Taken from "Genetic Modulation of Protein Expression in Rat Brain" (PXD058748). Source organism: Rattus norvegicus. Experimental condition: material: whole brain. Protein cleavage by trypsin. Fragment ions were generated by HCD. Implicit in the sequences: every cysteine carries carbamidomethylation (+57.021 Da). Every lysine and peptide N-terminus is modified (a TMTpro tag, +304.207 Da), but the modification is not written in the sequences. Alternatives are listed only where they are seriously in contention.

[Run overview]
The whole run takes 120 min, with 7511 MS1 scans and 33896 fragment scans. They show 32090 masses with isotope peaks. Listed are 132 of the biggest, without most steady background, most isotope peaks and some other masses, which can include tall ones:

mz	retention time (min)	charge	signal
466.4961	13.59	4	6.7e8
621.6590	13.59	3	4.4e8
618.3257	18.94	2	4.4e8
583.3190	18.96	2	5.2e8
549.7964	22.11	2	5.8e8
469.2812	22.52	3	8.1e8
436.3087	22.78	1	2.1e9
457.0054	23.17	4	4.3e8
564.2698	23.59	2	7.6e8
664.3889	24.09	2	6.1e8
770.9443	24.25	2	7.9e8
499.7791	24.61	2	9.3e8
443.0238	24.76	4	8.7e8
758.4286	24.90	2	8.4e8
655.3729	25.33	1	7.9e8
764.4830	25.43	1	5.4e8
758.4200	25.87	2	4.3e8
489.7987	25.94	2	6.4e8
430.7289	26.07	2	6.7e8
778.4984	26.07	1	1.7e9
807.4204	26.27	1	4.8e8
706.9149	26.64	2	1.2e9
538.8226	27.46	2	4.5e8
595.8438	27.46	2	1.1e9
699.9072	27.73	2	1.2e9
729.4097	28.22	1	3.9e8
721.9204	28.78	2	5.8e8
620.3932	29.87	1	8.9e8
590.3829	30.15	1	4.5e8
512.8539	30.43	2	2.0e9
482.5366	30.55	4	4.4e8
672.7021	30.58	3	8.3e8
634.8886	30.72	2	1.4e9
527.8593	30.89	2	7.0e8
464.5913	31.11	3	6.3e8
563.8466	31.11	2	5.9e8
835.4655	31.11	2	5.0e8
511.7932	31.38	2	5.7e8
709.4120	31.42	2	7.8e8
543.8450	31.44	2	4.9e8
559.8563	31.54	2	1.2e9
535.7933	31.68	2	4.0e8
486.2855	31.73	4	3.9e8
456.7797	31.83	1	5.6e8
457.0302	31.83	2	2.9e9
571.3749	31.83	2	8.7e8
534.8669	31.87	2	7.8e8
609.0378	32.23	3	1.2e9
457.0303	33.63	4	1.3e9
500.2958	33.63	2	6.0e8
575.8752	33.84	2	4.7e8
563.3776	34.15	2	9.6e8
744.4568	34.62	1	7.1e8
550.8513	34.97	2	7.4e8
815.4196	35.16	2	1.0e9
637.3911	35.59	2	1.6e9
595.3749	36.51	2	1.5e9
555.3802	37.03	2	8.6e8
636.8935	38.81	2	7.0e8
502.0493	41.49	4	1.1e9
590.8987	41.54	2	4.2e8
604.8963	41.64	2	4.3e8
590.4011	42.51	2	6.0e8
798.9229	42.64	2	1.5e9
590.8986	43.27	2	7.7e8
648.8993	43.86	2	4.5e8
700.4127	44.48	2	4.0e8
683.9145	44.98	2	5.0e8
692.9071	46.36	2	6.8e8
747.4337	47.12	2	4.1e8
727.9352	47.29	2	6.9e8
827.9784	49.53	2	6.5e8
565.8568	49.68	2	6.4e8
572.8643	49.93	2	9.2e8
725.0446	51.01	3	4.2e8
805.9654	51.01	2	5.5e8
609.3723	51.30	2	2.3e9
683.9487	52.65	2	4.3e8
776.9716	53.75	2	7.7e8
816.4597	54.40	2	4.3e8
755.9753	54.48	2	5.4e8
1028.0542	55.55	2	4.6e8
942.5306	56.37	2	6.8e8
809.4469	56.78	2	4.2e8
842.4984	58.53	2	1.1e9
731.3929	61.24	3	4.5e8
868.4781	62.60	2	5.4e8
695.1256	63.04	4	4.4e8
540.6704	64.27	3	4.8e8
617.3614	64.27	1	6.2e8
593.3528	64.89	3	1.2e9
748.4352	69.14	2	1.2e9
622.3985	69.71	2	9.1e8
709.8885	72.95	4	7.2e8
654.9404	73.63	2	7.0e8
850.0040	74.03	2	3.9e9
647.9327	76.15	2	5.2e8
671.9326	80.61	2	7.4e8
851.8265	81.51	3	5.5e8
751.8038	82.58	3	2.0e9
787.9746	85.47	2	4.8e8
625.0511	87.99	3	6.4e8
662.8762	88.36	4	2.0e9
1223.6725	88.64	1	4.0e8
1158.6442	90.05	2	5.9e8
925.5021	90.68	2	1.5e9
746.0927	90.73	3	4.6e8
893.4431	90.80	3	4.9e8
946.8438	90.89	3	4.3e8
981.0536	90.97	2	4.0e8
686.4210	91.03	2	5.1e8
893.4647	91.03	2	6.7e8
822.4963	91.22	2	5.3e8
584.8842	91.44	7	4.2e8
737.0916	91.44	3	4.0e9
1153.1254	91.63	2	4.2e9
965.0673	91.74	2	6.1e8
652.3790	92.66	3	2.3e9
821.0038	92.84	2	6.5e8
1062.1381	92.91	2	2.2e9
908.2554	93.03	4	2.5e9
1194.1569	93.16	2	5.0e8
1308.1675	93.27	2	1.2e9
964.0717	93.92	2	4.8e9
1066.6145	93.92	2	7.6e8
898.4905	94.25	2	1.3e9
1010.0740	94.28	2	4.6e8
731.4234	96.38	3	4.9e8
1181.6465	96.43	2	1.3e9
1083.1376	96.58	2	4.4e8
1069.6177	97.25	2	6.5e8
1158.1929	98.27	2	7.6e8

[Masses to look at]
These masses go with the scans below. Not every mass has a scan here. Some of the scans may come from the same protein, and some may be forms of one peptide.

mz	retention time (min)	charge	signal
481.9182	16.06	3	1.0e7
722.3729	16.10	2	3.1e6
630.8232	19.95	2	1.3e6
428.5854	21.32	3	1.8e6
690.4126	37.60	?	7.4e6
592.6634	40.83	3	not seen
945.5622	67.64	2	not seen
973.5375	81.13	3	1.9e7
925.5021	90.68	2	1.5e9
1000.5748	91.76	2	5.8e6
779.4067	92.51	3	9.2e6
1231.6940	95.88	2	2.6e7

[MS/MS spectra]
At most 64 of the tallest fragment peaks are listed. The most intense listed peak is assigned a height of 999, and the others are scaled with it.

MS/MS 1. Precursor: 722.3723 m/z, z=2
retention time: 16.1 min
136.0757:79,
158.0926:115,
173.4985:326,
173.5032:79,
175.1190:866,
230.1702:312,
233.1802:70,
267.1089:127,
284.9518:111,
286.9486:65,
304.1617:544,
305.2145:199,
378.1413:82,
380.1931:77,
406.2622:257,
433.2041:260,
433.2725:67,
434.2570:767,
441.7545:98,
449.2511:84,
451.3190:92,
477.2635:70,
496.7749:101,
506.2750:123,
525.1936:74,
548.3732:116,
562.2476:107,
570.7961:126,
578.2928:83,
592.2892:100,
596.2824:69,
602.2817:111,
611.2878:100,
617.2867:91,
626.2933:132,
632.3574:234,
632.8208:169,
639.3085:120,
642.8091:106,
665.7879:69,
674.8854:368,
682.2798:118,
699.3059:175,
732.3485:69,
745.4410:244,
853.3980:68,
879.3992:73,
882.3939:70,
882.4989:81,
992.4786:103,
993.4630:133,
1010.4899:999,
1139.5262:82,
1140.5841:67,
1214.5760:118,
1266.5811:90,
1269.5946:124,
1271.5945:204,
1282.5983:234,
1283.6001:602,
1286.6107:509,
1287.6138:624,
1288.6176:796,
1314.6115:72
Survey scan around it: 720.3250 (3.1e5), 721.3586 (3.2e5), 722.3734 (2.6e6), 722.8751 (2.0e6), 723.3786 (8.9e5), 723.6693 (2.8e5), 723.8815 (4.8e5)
Peak labels: y1 +R 175.12 | y2 +E 304.16 | y3 +E 433.20 | y4 +E 562.25 | y5 +H 699.31 | y8 +PTI 1010.49 | b1 +E 434.26 | b3 +PT 632.36 | b4 +I 745.44 | b5 +H 882.50 | b5 2+ 441.75 | b6 2+ +E 506.28 | b7 +E 1140.58 | b7 2+ 570.80 | y1-NH3 158.09 | y5-NH3 682.28 | y8-H2O 992.48 | y8-NH3 993.46 | a1 406.26 | internal-HE 267.11 | internal-IHE 380.19 | internal-PTIH 449.25 | internal-HEEE 525.19 | internal-PTIHE 578.29 | tag ion 305.21
Top hit: EPTIHEEER
How sure: very high, 99%
Other candidates: none

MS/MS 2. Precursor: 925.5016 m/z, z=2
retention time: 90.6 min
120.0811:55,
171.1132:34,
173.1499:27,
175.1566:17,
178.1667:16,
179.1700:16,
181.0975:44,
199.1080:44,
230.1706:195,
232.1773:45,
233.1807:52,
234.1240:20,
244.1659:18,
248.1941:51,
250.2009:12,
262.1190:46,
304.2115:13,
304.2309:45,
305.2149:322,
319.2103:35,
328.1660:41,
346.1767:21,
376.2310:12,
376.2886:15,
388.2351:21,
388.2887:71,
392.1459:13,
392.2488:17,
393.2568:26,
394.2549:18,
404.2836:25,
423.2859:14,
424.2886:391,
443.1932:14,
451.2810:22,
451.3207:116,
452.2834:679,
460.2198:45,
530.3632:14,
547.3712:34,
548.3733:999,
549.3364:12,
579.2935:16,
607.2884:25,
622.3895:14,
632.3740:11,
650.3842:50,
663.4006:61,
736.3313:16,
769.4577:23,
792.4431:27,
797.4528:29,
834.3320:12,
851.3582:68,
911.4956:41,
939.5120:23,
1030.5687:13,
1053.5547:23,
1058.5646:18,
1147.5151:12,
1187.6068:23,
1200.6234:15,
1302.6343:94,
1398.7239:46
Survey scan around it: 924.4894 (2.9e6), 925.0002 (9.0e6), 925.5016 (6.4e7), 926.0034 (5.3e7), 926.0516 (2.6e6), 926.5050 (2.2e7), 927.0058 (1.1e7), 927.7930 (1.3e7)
Peak labels: y1 +K 451.32 | y2 +P 548.37 | y3 +D 663.40 | y4 +E 792.44 | y5 +F 939.51 | y6 +N 1053.55 | y7 +F 1200.62 | y9 +PT 1398.72 | b1 +F 452.28 | b2 +P 549.34 | b3 +T 650.38 | b4 +F 797.45 | b5 +N 911.50 | b6 +F 1058.56 | b7 +E 1187.61 | b8 +D 1302.63 | y2-H2O 530.36 | b3-H2O 632.37 | a1 424.29 | a3 622.39 | a4 769.46 | a6 1030.57 | internal-PT-CO 171.11 | internal-PT-H2O 181.10 | internal-PT 199.11 | internal-FN-CO 234.12 | internal-FN 262.12 | internal-PTF-H2O 328.17 | internal-PTF 346.18 | internal-FED 392.15 | internal-PTFN 460.22 | internal-PTFNF 607.29 | internal-PTFNFE 736.33 | imm. F 120.08 | tag ion 305.21
Top hit: FPTFNFEDPK
How sure: very high, 99%
Other candidates: none

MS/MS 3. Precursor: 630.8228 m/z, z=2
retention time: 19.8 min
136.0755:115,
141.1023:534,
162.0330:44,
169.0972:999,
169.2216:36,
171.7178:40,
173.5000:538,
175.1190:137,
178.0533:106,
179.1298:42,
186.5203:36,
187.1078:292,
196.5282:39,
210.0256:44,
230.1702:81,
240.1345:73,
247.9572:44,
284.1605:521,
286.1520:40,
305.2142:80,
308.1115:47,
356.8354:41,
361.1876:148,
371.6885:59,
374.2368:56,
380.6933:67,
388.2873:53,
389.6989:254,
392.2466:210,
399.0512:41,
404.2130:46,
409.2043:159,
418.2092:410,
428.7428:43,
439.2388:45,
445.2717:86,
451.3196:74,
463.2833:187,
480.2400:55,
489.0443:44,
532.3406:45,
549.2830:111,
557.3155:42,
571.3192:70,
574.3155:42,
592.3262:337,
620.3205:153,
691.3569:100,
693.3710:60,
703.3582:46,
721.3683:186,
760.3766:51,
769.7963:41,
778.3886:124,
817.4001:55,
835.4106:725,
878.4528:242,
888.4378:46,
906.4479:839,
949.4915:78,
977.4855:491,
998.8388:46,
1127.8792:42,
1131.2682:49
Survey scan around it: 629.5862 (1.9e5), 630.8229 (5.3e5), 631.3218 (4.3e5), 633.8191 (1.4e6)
Peak labels: y2 +AP 187.11 | y3 +P 284.16 | b1 +S 392.25 | b2 +A 463.28 | b3 +E 592.33 | b4 +E 721.37 | b5 +G 778.39 | b6 +G 835.41 | b7 +A 906.45 | b8 +A 977.49 | y2-H2O 169.10 | b2-H2O 445.27 | b3-H2O 574.32 | b4-H2O 703.36 | b5-H2O 760.38 | b6-H2O 817.40 | b7-H2O 888.44 | a4 693.37 | a7 878.45 | a8 949.49 | internal-AAP 240.13 | tag ion 305.21
Top hit: SAEEGGAAPAP
How sure: very high, 99%
Other candidates: none

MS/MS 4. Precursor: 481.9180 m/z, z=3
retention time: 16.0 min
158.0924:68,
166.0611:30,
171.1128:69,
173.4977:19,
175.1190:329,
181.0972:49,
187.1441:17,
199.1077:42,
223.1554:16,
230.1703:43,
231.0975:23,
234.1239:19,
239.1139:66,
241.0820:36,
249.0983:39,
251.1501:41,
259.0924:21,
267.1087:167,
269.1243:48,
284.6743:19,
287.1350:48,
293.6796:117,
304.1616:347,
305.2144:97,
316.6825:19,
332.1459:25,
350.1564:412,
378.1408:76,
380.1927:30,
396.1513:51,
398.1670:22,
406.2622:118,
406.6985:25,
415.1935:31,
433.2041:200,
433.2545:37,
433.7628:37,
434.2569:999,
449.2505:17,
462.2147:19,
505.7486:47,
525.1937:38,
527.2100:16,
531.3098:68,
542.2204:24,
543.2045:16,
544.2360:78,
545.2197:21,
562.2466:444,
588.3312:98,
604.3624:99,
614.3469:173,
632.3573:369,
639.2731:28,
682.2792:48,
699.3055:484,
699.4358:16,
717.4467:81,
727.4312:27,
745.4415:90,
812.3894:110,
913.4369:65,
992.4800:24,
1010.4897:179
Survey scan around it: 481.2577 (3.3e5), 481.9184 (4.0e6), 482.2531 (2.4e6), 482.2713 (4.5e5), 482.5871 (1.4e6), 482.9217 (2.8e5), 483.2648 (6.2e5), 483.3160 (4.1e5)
The same neutral mass as scan 1, in a different charge state and at about the same time. The peaks in common include that scan's b3, b4, y1, y2, y3, y4, y5 and y8.
Peak labels: y1 +R 175.12 | y2 +E 304.16 | y3 +E 433.20 | y4 +E 562.25 | y5 +H 699.31 | y5 2+ 350.16 | y6 +I 812.39 | y6 2+ 406.70 | y7 +T 913.44 | y8 +P 1010.49 | y8 2+ 505.75 | b1 +E 434.26 | b2 +P 531.31 | b3 +T 632.36 | b4 +I 745.44 | y1-NH3 158.09 | y2-NH3 287.14 | y3-H2O 415.19 | y4-H2O 544.24 | y4-NH3 545.22 | y5-NH3 682.28 | y8-H2O 992.48 | b3-H2O 614.35 | b4-H2O 727.43 | a1 406.26 | a3 604.36 | a4 717.45 | internal-PT-CO 171.11 | internal-PT-H2O 181.10 | internal-PT 199.11 | internal-IH-CO 223.16 | internal-EE-CO 231.10 | internal-HE-CO 239.11 | internal-EE-H2O 241.08 | internal-HE-H2O 249.10 | internal-IH 251.15 | internal-EE 259.09 | internal-HE 267.11 | internal-HEE-H2O 378.14 | internal-IHE 380.19 | internal-HEE 396.15 | internal-PTIH 449.25 | internal-HEEE 525.19 | tag ion 305.21
Top hit: EPTIHEEER
How sure: very high, 99%
Other candidates: none

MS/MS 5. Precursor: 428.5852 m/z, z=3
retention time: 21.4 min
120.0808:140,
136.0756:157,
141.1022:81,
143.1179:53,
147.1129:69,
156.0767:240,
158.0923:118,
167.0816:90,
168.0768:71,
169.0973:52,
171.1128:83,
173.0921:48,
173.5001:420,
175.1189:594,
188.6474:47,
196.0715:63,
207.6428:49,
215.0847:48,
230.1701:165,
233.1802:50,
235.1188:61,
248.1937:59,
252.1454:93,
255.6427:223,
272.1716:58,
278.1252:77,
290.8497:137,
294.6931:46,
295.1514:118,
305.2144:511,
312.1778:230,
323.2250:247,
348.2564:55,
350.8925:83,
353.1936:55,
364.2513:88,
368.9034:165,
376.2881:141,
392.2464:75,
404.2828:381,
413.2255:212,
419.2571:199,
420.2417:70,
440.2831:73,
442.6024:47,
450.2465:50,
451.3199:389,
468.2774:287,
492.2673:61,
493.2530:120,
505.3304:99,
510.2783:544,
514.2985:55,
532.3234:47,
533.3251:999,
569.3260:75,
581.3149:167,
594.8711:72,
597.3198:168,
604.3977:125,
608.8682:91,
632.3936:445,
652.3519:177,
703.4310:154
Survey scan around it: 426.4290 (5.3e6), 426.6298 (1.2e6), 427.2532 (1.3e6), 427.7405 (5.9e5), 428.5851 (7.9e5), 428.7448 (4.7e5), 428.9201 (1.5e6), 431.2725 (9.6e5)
Peak labels: y1 +R 175.12 | y2 +H 312.18 | y3 +T 413.23 | y4 +P 510.28 | y4 2+ 255.64 | y5 +A 581.31 | y6 +A 652.35 | b1 +V 404.28 | b2 +E 533.33 | b3 +V 632.39 | b4 +A 703.43 | y1-NH3 158.09 | y2-NH3 295.15 | y4-H2O 492.27 | y4-NH3 493.25 | a1 376.29 | a2 505.33 | a3 604.40 | internal-AP-CO 141.10 | internal-VA-CO 143.12 | internal-AP 169.10 | internal-VA 171.11 | tag ion 305.21
Top hit: VEVAAPTHR
How sure: very high, 99%
Other candidates: none

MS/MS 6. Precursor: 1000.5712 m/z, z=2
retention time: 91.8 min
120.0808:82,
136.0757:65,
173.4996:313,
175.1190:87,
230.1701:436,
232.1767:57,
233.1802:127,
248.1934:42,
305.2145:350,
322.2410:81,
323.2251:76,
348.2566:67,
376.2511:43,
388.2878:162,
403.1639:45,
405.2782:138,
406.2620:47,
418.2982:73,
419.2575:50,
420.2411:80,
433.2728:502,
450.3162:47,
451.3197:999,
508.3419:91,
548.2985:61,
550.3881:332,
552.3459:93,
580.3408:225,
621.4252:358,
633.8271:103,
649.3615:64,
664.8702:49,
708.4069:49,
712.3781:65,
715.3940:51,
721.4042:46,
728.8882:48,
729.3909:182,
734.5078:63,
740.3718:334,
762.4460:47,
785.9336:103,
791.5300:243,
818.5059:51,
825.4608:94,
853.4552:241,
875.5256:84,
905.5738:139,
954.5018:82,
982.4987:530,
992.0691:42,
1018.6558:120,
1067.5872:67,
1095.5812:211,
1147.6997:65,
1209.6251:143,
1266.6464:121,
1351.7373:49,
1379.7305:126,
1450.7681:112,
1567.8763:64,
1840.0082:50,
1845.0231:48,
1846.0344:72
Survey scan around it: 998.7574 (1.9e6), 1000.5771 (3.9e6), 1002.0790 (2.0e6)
Peak labels: y1 +K 451.32 | y2 +V 550.39 | y3 +A 621.43 | y4 +L 734.51 | y5 +G 791.53 | y6 +N 905.57 | y7 +L 1018.66 | y8 +E 1147.70 | y11 +FCL 1567.88 | b1 +Q 433.27 | b2 +F 580.34 | b3 +C 740.37 | b4 +L 853.46 | b5 +E 982.50 | b6 +L 1095.58 | b7 +N 1209.63 | b8 +G 1266.65 | b9 +L 1379.73 | b10 +A 1450.77 | a1 405.28 | a2 552.35 | a3 712.38 | a4 825.46 | a5 954.50 | a6 1067.59 | a9 1351.74 | p-NH3 2+ 992.07 | internal-CLE 403.16 | imm. F 120.08 | tag ion 305.21
Top hit: QFCLELNGLAVK
How sure: high, 90%
Other candidates: none

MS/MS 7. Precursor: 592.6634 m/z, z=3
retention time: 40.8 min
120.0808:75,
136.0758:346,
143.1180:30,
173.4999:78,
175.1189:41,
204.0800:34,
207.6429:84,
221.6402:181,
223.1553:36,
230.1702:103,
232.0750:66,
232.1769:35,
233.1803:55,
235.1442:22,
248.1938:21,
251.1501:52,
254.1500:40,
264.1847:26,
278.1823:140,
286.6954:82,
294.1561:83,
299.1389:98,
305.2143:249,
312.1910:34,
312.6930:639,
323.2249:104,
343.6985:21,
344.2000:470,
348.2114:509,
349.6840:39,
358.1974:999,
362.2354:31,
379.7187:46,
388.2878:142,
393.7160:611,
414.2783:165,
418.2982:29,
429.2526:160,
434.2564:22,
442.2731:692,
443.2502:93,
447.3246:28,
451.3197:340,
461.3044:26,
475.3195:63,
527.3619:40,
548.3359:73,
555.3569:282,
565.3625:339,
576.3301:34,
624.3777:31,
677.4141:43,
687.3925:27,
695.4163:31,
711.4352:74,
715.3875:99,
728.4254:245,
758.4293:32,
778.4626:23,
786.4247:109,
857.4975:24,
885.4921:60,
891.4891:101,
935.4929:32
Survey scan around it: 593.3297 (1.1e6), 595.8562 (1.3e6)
Peak labels: y1 +K 451.32 | y2 +N 565.36 | y3 +Y 728.43 | y4 +Y 891.49 | b1 +H 442.27 | b1 2+ 221.64 | b2 +L 555.36 | b2 2+ 278.18 | b3 +C 715.39 | b3 2+ 358.20 | b4 +A 786.42 | b4 2+ 393.72 | b5 +V 885.49 | b5 2+ 443.25 | y2-NH3 548.34 | a1 414.28 | a2 527.36 | a3 687.39 | a4 758.43 | a5 857.50 | internal-CA-CO 204.08 | internal-CA 232.08 | imm. Y 136.08 | tag ion 305.21
Top hit: HLCAVYYNK
How sure: very high, 99%
Other candidates: none

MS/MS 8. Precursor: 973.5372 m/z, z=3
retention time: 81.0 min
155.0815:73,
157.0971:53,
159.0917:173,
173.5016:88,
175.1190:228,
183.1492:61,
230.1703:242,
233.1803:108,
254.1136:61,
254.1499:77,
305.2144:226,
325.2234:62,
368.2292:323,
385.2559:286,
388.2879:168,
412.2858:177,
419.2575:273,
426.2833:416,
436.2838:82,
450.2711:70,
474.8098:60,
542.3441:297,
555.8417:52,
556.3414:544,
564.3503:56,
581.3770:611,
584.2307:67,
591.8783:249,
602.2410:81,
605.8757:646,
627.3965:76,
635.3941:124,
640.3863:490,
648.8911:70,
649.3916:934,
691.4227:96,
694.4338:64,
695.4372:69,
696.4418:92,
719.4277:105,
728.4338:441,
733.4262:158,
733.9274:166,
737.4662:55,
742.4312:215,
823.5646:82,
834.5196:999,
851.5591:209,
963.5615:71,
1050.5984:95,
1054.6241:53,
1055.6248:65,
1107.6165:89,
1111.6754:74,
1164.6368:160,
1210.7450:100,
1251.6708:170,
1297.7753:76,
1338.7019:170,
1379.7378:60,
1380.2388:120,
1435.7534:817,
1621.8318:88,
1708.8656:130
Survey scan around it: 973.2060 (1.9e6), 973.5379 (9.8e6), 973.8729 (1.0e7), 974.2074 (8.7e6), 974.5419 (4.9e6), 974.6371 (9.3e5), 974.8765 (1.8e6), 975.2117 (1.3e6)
Peak labels: y1 +R 175.12 | y3 +PL 385.26 | y5 +PV 581.38 | y7 +GV 737.47 | y8 +P 834.52 | y9 +E 963.56 | y10 +S 1050.60 | y11 +G 1107.62 | y12 +G 1164.64 | y13 +S 1251.67 | y14 +S 1338.70 | y15 +P 1435.75 | y16 +W 1621.83 | y17 +S 1708.87 | b1 +N 419.26 | b2 +K 851.56 | b2 2+ 426.28 | b3 2+ +P 474.81 | b4 +Y 1111.68 | b4 2+ 556.34 | b5 +V 1210.75 | b5 2+ 605.88 | b6 +S 1297.78 | b6 2+ 649.39 | b7 2+ +W 742.43 | y3-NH3 368.23 | y5-NH3 564.35 | b6-H2O 2+ 640.39 | b7-H2O 2+ 733.43 | a2 823.56 | internal-PG 155.08 | internal-GV 157.10 | internal-PGV 254.15 | internal-PGVPV 450.27 | imm. W 159.09 | tag ion 305.21 | b7-H2O 2+ M+1 733.93
Top hit: NKPYVSWPSSGGSEPGVPVPLR
How sure: very high, 99%
Other candidates: none

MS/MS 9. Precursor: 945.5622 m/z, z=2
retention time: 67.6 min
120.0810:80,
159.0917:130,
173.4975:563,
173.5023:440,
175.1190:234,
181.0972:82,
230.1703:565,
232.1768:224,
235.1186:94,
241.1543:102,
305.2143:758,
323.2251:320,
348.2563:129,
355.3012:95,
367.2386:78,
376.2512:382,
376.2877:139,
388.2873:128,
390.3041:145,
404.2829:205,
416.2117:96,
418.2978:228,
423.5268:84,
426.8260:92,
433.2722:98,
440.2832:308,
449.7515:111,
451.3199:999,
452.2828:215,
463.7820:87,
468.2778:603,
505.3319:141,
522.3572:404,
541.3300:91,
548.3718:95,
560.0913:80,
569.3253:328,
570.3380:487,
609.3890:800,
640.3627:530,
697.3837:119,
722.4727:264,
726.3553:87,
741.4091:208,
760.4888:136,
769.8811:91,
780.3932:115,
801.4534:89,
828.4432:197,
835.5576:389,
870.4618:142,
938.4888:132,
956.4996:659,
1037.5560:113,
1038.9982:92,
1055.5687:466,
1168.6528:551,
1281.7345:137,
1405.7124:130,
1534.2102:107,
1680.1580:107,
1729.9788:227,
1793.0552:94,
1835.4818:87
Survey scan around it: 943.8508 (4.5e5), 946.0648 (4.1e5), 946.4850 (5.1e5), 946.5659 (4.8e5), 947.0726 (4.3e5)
Peak labels: y1 +K 451.32 | y2 +A 522.36 | y3 +S 609.39 | y4 +L 722.47 | y5 +L 835.56 | b1 +Y 468.28 | b2 +T 569.33 | b3 +A 640.36 | b4 +T 741.41 | b5 +S 828.44 | b6 +Q 956.50 | b7 +V 1055.57 | b8 +L 1168.65 | b9 +L 1281.73 | y2-NH3 505.33 | b6-H2O 938.49 | b7-H2O 1037.56 | a1 440.28 | a2 541.33 | internal-TSQV 416.21 | tag ion 305.21
Top hit: YTATSQVLLSAK
How sure: very high, 99%
Other candidates: none

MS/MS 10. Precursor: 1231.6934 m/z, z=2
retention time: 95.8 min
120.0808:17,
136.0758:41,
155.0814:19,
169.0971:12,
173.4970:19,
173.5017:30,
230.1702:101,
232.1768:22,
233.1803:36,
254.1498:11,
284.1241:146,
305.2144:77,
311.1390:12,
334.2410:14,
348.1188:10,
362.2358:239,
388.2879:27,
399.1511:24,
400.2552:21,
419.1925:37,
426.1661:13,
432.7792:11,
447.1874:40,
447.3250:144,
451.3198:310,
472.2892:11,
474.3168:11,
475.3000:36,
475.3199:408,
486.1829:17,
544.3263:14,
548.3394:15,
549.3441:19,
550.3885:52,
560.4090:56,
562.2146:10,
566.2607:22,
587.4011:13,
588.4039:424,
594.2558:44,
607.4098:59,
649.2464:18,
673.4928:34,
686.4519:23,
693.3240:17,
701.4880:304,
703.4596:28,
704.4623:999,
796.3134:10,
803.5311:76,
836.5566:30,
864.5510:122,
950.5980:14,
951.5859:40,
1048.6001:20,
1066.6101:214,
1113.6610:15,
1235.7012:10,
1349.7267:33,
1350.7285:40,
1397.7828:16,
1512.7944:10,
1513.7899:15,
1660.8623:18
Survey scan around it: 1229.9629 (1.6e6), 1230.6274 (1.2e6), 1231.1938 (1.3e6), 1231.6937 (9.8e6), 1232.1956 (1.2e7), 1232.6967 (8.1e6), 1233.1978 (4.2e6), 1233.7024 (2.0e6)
Peak labels: y1 +K 451.32 | y2 +V 550.39 | y3 +G 607.41 | y4 +P 704.46 | y5 +V 803.53 | y6 +F 950.60 | y7 +Y 1113.66 | b1 +G 362.24 | b2 +I 475.32 | b3 +I 588.40 | b4 +L 701.49 | b5 +Y 864.55 | b6 +S 951.59 | b7 +D 1066.61 | b10 +PAD 1349.73 | b11 +Y 1512.79 | y4-H2O 686.45 | b7-H2O 1048.60 | a1 334.24 | a2 447.33 | a3 560.41 | a4 673.49 | a5 836.56 | internal-PG 155.08 | internal-PA 169.10 | internal-VPG 254.15 | internal-DPA 284.12 | internal-YF 311.14 | internal-DPAD 399.15 | internal-DYF 426.17 | internal-PADY 447.19 | internal-PADYF 594.26 | internal-PADYFV 693.32 | imm. F 120.08 | imm. Y 136.08 | tag ion 305.21 | b10 M+1 1350.73 | b11 M+1 1513.79
Top hit: GIILYSDPADYFVPGVK
How sure: very high, 99%
Other candidates: none

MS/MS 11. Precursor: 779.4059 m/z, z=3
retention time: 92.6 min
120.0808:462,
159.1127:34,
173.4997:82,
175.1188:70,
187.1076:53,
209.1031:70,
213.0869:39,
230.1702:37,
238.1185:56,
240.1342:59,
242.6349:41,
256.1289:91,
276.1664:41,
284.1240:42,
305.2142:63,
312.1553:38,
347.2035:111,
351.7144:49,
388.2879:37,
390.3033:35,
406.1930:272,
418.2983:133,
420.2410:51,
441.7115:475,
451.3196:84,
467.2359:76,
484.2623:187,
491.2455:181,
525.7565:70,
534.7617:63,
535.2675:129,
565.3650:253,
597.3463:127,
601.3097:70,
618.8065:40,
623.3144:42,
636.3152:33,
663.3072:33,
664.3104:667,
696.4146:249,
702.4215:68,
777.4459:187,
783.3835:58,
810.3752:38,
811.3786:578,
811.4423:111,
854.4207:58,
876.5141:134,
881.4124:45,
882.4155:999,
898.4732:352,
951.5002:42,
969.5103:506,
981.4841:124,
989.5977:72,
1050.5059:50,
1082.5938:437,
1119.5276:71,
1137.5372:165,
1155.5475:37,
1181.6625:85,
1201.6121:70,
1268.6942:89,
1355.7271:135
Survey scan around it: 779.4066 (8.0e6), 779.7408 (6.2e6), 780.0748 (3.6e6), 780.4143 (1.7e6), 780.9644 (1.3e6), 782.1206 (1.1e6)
Peak labels: y1 +R 175.12 | y2 +T 276.17 | y3 +A 347.20 | y4 +H 484.26 | y4 2+ 242.63 | y5 +I 597.35 | y6 +V 696.41 | y7 +D 811.44 | y8 +S 898.47 | y9 +A 969.51 | y10 +L 1082.59 | y11 +V 1181.66 | y12 +S 1268.69 | y13 +S 1355.73 | b1 +D 420.24 | b2 +D 535.27 | b3 +E 664.31 | b4 +F 811.38 | b5 +A 882.42 | b6 +V 981.48 | b8 +SS 1155.55 | y4-NH3 467.24 | y9-H2O 951.50 | b7-H2O 1050.51 | b8-H2O 1137.54 | a3 636.32 | a4 783.38 | a5 854.42 | internal-VS-CO 159.11 | internal-VS 187.11 | internal-HA 209.10 | imm. F 120.08 | tag ion 305.21
Top hit: DDEFAVSSVLASDVIHATR
How sure: very high, 99%
Other candidates: none
Another precursor seems to contribute: LFPDVLFPADSEHNK/3 at m/z 779.76, with y1 451.32 | b2 565.37 | y3 702.42 | b4 777.45 | b5 876.51 | b6 989.60 | y8 1201.61

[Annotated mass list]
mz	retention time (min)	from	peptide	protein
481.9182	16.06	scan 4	EPTIHEEER	Cacna1e
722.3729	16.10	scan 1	EPTIHEEER	Cacna1e
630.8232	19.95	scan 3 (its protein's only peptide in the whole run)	SAEEGGAAPAP	Unc13a (rests on one peptide)
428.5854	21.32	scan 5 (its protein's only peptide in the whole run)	VEVAAPTHR	Atxn1l (rests on one peptide)
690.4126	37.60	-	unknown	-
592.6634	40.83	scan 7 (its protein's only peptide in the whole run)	HLCAVYYNK	Farsb (rests on one peptide)
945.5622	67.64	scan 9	YTATSQVLLSAK	Igh-6
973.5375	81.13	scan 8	NKPYVSWPSSGGSEPGVPVPLR	Cdc42bpb
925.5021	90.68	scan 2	FPTFNFEDPK	Atp5pf
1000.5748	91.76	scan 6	QFCLELNGLAVK	Mob4
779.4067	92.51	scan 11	DDEFAVSSVLASDVIHATR	Cdc42bpb
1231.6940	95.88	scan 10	GIILYSDPADYFVPGVK	Folh1

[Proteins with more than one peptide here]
- Scans 8 and 11: 2 peptides of Serine/threonine-protein kinase MRCK beta (Cdc42bpb, Q7TT49). These scans cover residues 1152-1170 and 1637-1658 of its 1713 residues.